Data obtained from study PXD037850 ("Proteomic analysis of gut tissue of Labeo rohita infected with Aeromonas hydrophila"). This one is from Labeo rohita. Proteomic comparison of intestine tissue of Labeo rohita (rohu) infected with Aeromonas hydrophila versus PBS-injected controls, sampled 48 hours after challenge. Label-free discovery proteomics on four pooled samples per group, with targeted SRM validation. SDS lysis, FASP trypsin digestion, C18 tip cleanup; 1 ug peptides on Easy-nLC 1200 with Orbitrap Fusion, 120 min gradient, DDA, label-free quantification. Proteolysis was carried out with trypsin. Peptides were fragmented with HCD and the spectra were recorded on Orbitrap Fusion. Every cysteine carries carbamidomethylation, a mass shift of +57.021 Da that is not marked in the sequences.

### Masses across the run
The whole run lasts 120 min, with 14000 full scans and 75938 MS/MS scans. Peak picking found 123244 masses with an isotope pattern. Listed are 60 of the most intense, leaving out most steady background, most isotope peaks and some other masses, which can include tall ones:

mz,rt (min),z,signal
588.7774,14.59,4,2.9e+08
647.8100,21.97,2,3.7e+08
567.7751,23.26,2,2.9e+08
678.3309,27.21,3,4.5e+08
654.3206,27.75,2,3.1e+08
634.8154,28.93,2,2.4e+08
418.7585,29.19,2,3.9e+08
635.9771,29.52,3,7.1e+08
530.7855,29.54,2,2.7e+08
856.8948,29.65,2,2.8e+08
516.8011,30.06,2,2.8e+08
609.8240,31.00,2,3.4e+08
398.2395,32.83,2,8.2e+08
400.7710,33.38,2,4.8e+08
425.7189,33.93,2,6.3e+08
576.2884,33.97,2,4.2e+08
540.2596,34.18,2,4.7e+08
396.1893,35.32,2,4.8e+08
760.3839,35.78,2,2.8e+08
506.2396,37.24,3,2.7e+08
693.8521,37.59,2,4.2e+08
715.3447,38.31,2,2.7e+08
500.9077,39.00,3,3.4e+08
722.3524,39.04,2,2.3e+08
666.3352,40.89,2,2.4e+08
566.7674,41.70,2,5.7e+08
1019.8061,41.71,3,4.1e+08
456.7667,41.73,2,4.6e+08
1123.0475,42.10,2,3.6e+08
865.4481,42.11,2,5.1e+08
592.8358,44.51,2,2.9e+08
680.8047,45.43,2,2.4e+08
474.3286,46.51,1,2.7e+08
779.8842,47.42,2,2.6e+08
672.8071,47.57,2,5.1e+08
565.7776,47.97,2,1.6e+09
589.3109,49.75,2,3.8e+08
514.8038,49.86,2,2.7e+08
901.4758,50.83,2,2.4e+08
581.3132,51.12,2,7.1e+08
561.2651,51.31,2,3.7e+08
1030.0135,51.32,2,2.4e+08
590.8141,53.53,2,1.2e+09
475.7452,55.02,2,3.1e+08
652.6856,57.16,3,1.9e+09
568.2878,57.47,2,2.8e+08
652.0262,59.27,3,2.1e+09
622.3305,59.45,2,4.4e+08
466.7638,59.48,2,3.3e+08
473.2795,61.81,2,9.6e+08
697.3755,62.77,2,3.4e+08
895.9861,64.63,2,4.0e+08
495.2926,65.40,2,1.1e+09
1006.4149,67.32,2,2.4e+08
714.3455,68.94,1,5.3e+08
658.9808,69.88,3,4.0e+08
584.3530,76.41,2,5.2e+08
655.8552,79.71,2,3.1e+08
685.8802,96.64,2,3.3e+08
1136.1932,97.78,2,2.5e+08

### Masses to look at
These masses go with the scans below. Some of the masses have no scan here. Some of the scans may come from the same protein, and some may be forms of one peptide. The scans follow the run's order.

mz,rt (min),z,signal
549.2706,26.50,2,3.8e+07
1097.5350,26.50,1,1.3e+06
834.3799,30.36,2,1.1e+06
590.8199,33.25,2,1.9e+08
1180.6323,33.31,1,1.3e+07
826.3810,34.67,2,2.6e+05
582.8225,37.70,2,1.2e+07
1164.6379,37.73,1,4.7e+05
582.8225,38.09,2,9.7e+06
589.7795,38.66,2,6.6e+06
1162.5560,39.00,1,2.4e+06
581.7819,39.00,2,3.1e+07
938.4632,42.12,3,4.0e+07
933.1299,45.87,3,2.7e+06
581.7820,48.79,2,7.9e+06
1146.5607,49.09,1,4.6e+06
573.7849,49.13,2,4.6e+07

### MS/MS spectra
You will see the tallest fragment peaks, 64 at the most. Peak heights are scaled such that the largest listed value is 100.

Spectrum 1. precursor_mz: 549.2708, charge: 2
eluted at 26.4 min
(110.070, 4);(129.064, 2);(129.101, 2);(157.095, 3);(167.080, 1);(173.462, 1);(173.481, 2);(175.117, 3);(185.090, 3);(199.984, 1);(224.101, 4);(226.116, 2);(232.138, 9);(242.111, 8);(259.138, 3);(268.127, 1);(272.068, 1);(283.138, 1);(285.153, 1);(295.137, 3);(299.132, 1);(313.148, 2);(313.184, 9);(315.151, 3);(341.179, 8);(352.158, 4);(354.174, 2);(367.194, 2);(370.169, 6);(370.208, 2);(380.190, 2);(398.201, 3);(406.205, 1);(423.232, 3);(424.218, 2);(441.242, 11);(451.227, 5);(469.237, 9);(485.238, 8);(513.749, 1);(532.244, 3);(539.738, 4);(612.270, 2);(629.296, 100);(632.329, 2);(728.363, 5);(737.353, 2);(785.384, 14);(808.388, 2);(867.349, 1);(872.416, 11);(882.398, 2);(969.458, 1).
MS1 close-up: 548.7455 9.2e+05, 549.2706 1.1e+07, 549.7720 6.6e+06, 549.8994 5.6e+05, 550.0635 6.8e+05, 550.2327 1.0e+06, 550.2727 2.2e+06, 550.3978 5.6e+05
Peak labels:
129.064 b2
129.101 internal GV-CO
157.095 internal GV
167.080 internal PS-H2O
175.117 y1
185.090 internal PS
224.101 internal GPS-H2O
226.116 b3
232.138 y2
242.111 internal GPS
283.138 internal PGQ
285.153 a4
295.137 b4-H2O
299.132 internal GPSG
313.148 b4
315.151 y6++
341.179 internal PSGV
352.158 b5-H2O
370.169 b5
441.242 a6
451.227 b6-H2O
469.237 b6
485.238 y10++
513.749 y11++
532.244 y5
612.270 y6-NH3
629.296 y6
728.363 y7
785.384 y8
872.416 y9
969.458 y10
Matches:
- AGPSGVPGQDGR, probability 0.99

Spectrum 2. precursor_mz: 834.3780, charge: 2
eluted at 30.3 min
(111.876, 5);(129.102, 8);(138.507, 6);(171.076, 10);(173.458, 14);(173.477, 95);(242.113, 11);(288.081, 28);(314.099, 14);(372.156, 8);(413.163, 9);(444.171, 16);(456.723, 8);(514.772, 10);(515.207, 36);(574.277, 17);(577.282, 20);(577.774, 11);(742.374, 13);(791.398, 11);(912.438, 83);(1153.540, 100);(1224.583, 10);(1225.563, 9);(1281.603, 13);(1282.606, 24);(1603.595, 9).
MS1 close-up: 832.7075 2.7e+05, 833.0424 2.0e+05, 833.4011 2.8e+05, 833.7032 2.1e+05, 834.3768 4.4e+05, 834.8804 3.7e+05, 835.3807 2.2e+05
Peak labels:
129.102 y1-H2O
171.076 internal P(ox)G
242.113 internal GAP(ox)
288.081 b3
444.171 b5
456.723 y10++
515.207 b6
574.277 y6
577.282 y13++
742.374 y8
912.438 y10
1153.540 y13
1224.583 y14
1281.603 y15
Matches:
- DGDVGAP(ox)GAP(ox)GPAGP(ox)AGEK, probability 0.35
- another sequence or form, probability 0.65

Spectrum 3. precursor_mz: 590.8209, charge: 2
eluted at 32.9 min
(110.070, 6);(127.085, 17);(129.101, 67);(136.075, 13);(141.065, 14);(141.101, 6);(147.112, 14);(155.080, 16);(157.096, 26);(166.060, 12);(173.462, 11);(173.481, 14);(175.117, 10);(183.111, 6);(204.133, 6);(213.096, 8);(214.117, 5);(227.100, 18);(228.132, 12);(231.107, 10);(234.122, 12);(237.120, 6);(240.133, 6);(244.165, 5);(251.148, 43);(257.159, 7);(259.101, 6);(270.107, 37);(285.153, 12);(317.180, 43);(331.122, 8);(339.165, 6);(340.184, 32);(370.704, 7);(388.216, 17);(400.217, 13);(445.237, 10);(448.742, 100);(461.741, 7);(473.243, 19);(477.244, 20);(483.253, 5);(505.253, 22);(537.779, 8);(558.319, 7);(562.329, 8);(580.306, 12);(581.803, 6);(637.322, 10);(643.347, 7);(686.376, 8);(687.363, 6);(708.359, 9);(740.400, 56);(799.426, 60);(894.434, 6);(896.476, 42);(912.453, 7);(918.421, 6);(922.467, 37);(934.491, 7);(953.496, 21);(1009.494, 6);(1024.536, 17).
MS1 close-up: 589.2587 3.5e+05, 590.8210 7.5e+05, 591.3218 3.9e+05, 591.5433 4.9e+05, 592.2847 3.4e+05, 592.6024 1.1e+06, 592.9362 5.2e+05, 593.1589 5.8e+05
Peak labels:
127.085 internal GP-CO
129.101 a2
147.112 y1
155.080 internal GP
157.096 b2
204.133 y2
228.132 b3
257.159 a4
285.153 b4
317.180 y3
339.165 internal AGPP(ox)
388.216 y4
400.217 y9++
445.237 y5
448.742 y10++
477.244 b6-H2O
483.253 internal P(ox)GALGA
558.319 y6
686.376 y8
799.426 y9
896.476 y10
953.496 y11
1024.536 y12
Matches:
- GVAGPP(ox)GALGAP(ox)GK, probability 0.90

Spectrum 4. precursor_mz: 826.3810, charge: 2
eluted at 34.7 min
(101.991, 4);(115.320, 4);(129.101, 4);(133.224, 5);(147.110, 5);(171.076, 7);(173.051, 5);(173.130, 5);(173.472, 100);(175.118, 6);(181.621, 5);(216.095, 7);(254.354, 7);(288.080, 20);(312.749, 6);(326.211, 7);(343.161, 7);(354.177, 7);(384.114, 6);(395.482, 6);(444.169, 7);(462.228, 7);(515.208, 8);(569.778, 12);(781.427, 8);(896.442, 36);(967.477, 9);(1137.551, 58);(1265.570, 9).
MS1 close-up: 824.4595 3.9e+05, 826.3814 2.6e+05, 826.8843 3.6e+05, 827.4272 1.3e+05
Peak labels:
129.101 y1-H2O
147.110 y1
173.051 b2
288.080 b3
343.161 internal DVGA
444.169 b5
515.208 b6
896.442 y10
967.477 y11
1137.551 y13
Matches:
- DGDVGAP(ox)GAP(ox)GPAGPAGEK, probability 0.35
- another sequence or form, probability 0.65

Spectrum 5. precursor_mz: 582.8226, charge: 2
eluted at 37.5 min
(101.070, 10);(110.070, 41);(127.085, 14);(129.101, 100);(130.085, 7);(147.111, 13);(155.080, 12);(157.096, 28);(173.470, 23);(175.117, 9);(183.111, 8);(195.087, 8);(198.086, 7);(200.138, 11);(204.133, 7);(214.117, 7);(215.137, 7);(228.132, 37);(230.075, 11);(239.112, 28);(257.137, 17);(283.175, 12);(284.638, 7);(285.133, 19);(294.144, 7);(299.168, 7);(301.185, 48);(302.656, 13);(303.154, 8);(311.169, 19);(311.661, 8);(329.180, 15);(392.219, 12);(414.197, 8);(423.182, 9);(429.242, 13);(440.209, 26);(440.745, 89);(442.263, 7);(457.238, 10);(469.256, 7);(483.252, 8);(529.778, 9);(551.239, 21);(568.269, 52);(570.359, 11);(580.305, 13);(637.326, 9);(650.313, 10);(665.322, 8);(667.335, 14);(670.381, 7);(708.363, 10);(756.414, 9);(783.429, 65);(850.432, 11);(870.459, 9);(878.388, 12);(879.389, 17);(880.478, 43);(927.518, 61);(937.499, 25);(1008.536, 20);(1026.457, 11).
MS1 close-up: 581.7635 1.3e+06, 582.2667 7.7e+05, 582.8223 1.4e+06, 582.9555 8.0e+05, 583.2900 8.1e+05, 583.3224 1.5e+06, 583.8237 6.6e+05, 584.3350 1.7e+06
Relative to scan 3, this peptide measures about 16.00 Da lighter. Shared peaks include that scan's b2, b3, y1 and y2. Shifted by that mass, divided by the ion's charge: that scan's y3 to 301.185, y5 to 429.242, y8 to 670.381, y9 to 783.429, y9++ to 392.219.
Peak labels:
127.085 internal GP-CO
129.101 a2
130.085 y1-NH3
147.111 y1
155.080 internal GP
157.096 b2
200.138 a3
204.133 y2
228.132 b3
283.175 y3-H2O
299.168 internal GALG
301.185 y3
392.219 y9++
429.242 y5
440.745 y10++
469.256 y11++
483.252 internal P(ox)GALGA
670.381 y8
783.429 y9
880.478 y10
937.499 y11
1008.536 y12
Matches:
- GVAGPP(ox)GALGAPGK, probability 0.90

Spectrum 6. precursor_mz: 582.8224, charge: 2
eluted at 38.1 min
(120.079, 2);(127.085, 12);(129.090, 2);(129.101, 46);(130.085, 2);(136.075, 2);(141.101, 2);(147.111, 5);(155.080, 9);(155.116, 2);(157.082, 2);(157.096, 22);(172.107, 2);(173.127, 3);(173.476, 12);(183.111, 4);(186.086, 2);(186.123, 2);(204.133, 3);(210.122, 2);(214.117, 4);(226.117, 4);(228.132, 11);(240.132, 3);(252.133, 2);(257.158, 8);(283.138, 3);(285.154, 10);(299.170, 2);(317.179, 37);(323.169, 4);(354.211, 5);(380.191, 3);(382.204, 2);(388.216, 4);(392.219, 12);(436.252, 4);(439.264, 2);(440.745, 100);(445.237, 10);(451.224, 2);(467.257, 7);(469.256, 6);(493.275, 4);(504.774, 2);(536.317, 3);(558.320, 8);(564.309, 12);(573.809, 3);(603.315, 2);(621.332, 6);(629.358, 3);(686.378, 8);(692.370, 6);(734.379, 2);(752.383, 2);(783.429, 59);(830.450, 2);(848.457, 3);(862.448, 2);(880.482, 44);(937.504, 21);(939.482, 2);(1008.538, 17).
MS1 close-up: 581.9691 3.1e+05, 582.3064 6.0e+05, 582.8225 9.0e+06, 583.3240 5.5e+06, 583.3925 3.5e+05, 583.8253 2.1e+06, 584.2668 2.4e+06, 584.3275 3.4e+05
Same precursor as scan 5. A modification may sit on another residue here, which would move the fragments between the two sites. The peaks in common include scan 5's y2, y9, y9++, y10, y10++, y11, y11++ and y12.
Peak labels:
127.085 internal GP-CO
129.101 a2
130.085 y1-NH3
147.111 y1
155.080 internal GP
157.096 b2
186.123 y2-H2O
204.133 y2
210.122 b3-H2O
226.117 internal AGP
228.132 b3
252.133 internal GPP
257.158 a4
285.154 b4
299.170 y3-H2O
317.179 y3
323.169 internal AGPP
354.211 a5
382.204 b5
388.216 y4
392.219 y9++
436.252 internal PPGAL
440.745 y10++
445.237 y5
467.257 internal PGALGA
469.256 y11++
493.275 internal PPGALG
504.774 y12++
558.320 y6
573.809 precursor-H2O++
629.358 y7
686.378 y8
783.429 y9
830.450 b11-H2O
848.457 b11
880.482 y10
937.504 y11
1008.538 y12
Matches:
- GVAGPPGALGAP(ox)GK, probability 0.90

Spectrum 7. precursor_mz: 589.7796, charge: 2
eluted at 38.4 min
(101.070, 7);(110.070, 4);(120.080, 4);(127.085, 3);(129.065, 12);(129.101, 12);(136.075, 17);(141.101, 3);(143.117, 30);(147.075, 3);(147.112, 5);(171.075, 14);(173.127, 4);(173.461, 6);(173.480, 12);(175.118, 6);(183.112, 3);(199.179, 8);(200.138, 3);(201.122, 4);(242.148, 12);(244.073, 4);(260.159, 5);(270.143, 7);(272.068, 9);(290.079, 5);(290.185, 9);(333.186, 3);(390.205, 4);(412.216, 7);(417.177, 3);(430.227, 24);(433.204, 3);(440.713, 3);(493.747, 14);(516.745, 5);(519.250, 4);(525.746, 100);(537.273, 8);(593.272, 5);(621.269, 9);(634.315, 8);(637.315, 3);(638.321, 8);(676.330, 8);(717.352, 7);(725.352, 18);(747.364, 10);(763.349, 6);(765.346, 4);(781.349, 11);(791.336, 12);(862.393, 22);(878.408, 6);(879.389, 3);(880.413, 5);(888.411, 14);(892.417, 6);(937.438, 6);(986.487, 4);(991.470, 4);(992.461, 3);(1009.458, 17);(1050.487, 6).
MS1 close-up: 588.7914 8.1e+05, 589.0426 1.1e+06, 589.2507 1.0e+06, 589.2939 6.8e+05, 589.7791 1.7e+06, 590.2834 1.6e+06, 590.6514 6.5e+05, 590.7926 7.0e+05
Peak labels:
101.070 a2
120.080 imm. F
129.065 b2
129.101 y1-H2O
147.112 y1
242.148 y2-H2O
260.159 y2
270.143 internal P(ox)GV
412.216 y4-H2O
417.177 internal P(ox)GVM(ox)
430.227 y4
440.713 y8++
493.747 y10-CH4SO++
525.746 y10++
621.269 internal P(ox)GVM(ox)GF
634.315 y6
717.352 y7-CH4SO
781.349 y7
880.413 y8
937.438 y9
986.487 y10-CH4SO
1050.487 y10
Matches:
- GAP(ox)GVM(ox)GFP(ox)GP(ox)K, probability 0.75
- another sequence or form, probability 0.25

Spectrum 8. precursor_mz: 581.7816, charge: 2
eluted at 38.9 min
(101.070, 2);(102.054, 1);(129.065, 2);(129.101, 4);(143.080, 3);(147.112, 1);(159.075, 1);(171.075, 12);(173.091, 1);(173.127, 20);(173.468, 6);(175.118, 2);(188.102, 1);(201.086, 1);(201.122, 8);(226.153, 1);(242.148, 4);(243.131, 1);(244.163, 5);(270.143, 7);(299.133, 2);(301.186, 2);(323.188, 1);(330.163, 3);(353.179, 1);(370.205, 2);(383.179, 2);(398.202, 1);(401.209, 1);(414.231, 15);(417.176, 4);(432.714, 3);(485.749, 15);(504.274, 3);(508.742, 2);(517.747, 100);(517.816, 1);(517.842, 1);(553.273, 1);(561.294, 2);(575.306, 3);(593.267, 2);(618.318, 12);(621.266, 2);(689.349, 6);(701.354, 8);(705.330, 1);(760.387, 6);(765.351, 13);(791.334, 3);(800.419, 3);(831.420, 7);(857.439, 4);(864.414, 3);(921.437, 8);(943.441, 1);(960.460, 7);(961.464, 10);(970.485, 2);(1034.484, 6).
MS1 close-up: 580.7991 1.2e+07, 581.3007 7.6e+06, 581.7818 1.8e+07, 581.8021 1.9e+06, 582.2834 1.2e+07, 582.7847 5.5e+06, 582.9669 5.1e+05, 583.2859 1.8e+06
Peak labels:
101.070 a2
129.065 b2
129.101 y1-H2O
143.080 internal P(ox)G-CO
147.112 y1
171.075 internal P(ox)G
226.153 y2-H2O
244.163 y2
270.143 internal P(ox)GV
299.133 b4
301.186 y3
370.205 a5
383.179 y7++
398.202 b5
414.231 y4
417.176 internal P(ox)GVM(ox)
432.714 y8++
485.749 y10-CH4SO++
517.747 y10++
553.273 y11++
561.294 y5
618.318 y6
621.266 internal P(ox)GVM(ox)GF
701.354 y7-CH4SO
765.351 y7
800.419 y8-CH4SO
857.439 y9-CH4SO
864.414 y8
921.437 y9
970.485 y10-CH4SO
1034.484 y10
Matches:
- GAP(ox)GVM(ox)GFP(ox)GPK, probability 0.90

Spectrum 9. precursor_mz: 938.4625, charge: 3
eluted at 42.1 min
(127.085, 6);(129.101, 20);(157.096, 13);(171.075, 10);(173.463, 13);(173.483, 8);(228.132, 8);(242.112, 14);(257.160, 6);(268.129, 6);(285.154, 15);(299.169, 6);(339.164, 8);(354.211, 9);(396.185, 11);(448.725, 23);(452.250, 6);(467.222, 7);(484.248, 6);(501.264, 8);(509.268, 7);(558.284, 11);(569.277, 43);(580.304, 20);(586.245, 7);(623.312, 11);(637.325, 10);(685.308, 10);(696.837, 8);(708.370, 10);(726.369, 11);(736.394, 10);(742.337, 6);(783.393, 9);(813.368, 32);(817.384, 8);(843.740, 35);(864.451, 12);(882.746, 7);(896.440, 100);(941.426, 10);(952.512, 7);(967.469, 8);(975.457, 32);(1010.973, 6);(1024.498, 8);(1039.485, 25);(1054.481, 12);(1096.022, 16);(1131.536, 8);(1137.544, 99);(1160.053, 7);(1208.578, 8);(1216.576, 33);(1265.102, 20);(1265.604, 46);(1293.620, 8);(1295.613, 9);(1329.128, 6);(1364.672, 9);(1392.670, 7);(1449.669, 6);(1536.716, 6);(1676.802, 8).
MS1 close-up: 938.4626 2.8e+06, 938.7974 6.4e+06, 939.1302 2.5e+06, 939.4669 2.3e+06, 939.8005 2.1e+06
Relative to scan 3, this peptide measures about 1632.74 Da heavier. The peaks in common include that scan's b2, b3 and b4. Moved by the same mass, divided by the ion's charge: that scan's y9++ to 1216.576 (y28++ here), y10++ to 1265.102 (y29++ here).
Peak labels:
129.101 a2
157.096 b2
171.075 internal P(ox)G
228.132 b3
242.112 internal P(ox)GA
257.160 a4
268.129 internal GPP(ox)
285.154 b4
299.169 internal P(ox)GK
339.164 internal AGPP(ox)
396.185 internal P(ox)GPAG
448.725 y10++
452.250 internal PP(ox)GAL
484.248 y11++
501.264 y5
509.268 internal PP(ox)GALG
558.284 y6
569.277 y13++
586.245 internal P(ox)GKDGD
623.312 b8
708.370 y8-H2O
726.369 y8
736.394 b9
783.393 y9
864.451 b11
896.440 y10
967.469 y11
975.457 y22++
1010.973 y23++
1024.498 y12
1039.485 y24++
1096.022 y25++
1131.536 y26++
1137.544 y13
1160.053 y27++
1208.578 y14
1216.576 y28++
1265.102 y29++
1265.604 y15
1293.620 y30++
1329.128 y31++
1364.672 y16
1449.669 b17
1536.716 y18
1676.802 b20
Matches:
- GVAGPP(ox)GALGAP(ox)GKDGDVGAP(ox)GAP(ox)GPAGPAGEK, probability 0.75
- another sequence or form, probability 0.25

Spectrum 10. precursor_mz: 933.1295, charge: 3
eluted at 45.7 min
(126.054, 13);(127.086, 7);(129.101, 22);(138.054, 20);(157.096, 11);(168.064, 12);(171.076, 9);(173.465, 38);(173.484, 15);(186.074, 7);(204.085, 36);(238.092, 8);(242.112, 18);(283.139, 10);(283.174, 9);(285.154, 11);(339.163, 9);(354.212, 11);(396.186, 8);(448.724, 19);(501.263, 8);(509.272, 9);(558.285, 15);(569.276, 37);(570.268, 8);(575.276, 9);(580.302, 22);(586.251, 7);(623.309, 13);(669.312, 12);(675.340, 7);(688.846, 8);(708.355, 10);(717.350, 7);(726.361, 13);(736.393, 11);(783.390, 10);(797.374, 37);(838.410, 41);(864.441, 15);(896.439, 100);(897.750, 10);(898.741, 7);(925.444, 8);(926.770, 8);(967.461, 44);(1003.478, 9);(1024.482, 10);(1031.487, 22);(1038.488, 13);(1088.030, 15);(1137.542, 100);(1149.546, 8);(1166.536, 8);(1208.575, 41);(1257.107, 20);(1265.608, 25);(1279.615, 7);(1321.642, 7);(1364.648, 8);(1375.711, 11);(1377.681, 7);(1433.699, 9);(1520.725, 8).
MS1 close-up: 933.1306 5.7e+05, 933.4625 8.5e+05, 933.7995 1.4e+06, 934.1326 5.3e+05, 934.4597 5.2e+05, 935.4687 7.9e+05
Peak labels:
129.101 a2
157.096 b2
171.076 internal P(ox)G
242.112 internal P(ox)GA
283.139 internal GAPG
283.174 internal PGK
285.154 b4
339.163 internal AGPP(ox)
354.212 internal APGK
396.186 internal P(ox)GPAG
448.724 y10++
501.263 y5
509.272 internal PP(ox)GALG
558.285 y6
569.276 y13++
623.309 b8
708.355 y8-H2O
717.350 b17++
736.393 b9
783.390 y9
896.439 y10
967.461 y22++
1031.487 y24++
1088.030 y25++
1137.542 y13
1208.575 y14
1257.107 y29++
1265.608 y15
1433.699 b17
Matches:
- GVAGPP(ox)GALGAPGKDGDVGAP(ox)GAP(ox)GPAGPAGEK, probability 0.35
- another sequence or form, probability 0.65

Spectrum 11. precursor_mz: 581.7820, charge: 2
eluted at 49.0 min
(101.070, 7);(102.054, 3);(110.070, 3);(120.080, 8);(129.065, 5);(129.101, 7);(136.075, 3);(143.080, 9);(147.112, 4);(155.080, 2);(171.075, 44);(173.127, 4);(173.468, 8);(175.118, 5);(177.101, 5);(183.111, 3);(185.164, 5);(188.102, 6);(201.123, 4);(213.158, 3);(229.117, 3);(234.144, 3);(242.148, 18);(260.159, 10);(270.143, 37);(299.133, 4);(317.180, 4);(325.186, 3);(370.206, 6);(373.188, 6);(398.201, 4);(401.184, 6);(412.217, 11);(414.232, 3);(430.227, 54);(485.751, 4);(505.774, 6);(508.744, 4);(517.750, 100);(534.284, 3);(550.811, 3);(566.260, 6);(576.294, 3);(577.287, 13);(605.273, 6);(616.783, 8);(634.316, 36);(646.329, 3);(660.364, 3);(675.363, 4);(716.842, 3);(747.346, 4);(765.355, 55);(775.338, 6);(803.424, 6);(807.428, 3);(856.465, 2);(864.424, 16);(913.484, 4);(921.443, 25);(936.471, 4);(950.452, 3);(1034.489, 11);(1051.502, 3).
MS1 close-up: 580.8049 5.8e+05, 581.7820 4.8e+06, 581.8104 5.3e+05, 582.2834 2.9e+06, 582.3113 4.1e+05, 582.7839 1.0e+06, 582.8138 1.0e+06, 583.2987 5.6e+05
Same precursor as scan 8, but 10 min later. A modification may sit on another residue here, which would move the fragments between the two sites. Recurring here: scan 8's b4, b5, y1, y7, y8, y9, y10 and y10++.
Peak labels:
101.070 a2
120.080 imm. F
129.065 b2
129.101 y1-H2O
143.080 internal P(ox)G-CO
147.112 y1
171.075 internal P(ox)G
242.148 y2-H2O
260.159 y2
270.143 internal P(ox)GV
299.133 b4
317.180 y3
370.206 a5
398.201 b5
401.184 internal P(ox)GVM
412.217 y4-H2O
430.227 y4
517.750 y10++
605.273 internal P(ox)GVMGF
634.316 y6
765.355 y7
864.424 y8
921.443 y9
1034.489 y10
Matches:
- GAP(ox)GVMGFP(ox)GP(ox)K, probability 0.75
- another sequence or form, probability 0.25

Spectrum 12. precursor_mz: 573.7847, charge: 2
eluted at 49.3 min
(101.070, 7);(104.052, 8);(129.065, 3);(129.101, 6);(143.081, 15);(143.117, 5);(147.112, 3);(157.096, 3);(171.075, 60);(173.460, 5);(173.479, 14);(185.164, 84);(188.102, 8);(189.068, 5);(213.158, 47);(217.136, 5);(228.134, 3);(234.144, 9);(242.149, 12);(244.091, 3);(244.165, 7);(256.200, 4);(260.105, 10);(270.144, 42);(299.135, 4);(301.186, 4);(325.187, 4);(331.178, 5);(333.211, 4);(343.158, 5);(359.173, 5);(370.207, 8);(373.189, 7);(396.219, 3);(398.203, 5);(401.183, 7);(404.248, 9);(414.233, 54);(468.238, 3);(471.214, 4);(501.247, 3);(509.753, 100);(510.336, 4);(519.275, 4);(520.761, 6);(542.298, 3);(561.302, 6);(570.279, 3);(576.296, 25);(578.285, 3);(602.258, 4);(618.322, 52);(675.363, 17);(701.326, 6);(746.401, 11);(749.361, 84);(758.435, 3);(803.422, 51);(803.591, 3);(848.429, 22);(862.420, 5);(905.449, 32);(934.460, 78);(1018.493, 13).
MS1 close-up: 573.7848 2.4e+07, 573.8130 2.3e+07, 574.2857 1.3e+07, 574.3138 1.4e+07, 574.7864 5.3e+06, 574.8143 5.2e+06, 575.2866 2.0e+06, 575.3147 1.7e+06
Compared with scan 8, this peptide measures about 15.99 Da lighter. Shared peaks include scan 8's b4, b5, y1, y2, y3, y4, y5 and y6. Moved by the same mass, divided by the ion's charge: that scan's y7 to 749.361, y8 to 848.429, y9 to 905.449, y10 to 1018.493, y10++ to 509.753.
Peak labels:
101.070 a2
104.052 imm. M
129.065 b2
129.101 y1-H2O
147.112 y1
244.165 y2
270.144 internal P(ox)GV
299.135 b4
301.186 y3
370.207 a5
396.219 y4-H2O
398.203 b5
401.183 internal P(ox)GVM
414.233 y4
509.753 y10++
561.302 y5
618.322 y6
749.361 y7
848.429 y8
905.449 y9
1018.493 y10
Matches:
- GAP(ox)GVMGFP(ox)GPK, probability 0.90

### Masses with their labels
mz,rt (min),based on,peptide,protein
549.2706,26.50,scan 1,AGPSGVPGQDGR,Collagen alpha-1(I) chain (A0ABQ8M7K3)
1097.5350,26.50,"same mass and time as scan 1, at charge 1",AGPSGVPGQDGR,Collagen alpha-1(I) chain (A0ABQ8M7K3)
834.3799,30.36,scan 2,DGDVGAP(ox)GAP(ox)GPAGP(ox)AGEK (only a guess),"Collagen alpha-1(I) chain (A0ABQ8M7K3), if the peptide is right"
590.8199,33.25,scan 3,GVAGPP(ox)GALGAP(ox)GK,Collagen alpha-1(I) chain (A0ABQ8M7K3)
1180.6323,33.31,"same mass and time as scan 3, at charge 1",GVAGPP(ox)GALGAP(ox)GK,Collagen alpha-1(I) chain (A0ABQ8M7K3)
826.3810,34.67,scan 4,DGDVGAP(ox)GAP(ox)GPAGPAGEK (only a guess),"Collagen alpha-1(I) chain (A0ABQ8M7K3), if the peptide is right"
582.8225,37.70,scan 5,GVAGPP(ox)GALGAPGK,Collagen alpha-1(I) chain (A0ABQ8M7K3)
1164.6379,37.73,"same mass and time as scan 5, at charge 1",GVAGPP(ox)GALGAPGK,Collagen alpha-1(I) chain (A0ABQ8M7K3)
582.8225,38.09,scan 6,GVAGPPGALGAP(ox)GK,Collagen alpha-1(I) chain (A0ABQ8M7K3)
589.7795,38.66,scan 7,GAP(ox)GVM(ox)GFP(ox)GP(ox)K (uncertain),"Collagen alpha-1(I) chain (A0ABQ8M7K3), if the peptide is right"
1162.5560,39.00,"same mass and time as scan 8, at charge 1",GAP(ox)GVM(ox)GFP(ox)GPK,Collagen alpha-1(I) chain (A0ABQ8M7K3)
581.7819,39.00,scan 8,GAP(ox)GVM(ox)GFP(ox)GPK,Collagen alpha-1(I) chain (A0ABQ8M7K3)
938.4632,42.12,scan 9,GVAGPP(ox)GALGAP(ox)GKDGDVGAP(ox)GAP(ox)GPAGPAGEK (uncertain),"Collagen alpha-1(I) chain (A0ABQ8M7K3), if the peptide is right"
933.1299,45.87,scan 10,GVAGPP(ox)GALGAPGKDGDVGAP(ox)GAP(ox)GPAGPAGEK (only a guess),"Collagen alpha-1(I) chain (A0ABQ8M7K3), if the peptide is right"
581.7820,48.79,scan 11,GAP(ox)GVMGFP(ox)GP(ox)K (uncertain),"Collagen alpha-1(I) chain (A0ABQ8M7K3), if the peptide is right"
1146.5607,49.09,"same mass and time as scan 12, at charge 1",GAP(ox)GVMGFP(ox)GPK,Collagen alpha-1(I) chain (A0ABQ8M7K3)
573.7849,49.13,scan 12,GAP(ox)GVMGFP(ox)GPK,Collagen alpha-1(I) chain (A0ABQ8M7K3)

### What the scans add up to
- Scans 1, 3, 5, 6, 8 and 12: 3 peptides of Collagen alpha-1(I) chain (H4Q32_017025, A0ABQ8M7K3). These scans cover residues 534-545, 556-567 and 580-593 of its 1468 residues. Scans 2, 4, 7, 9, 10 and 11 may belong here too.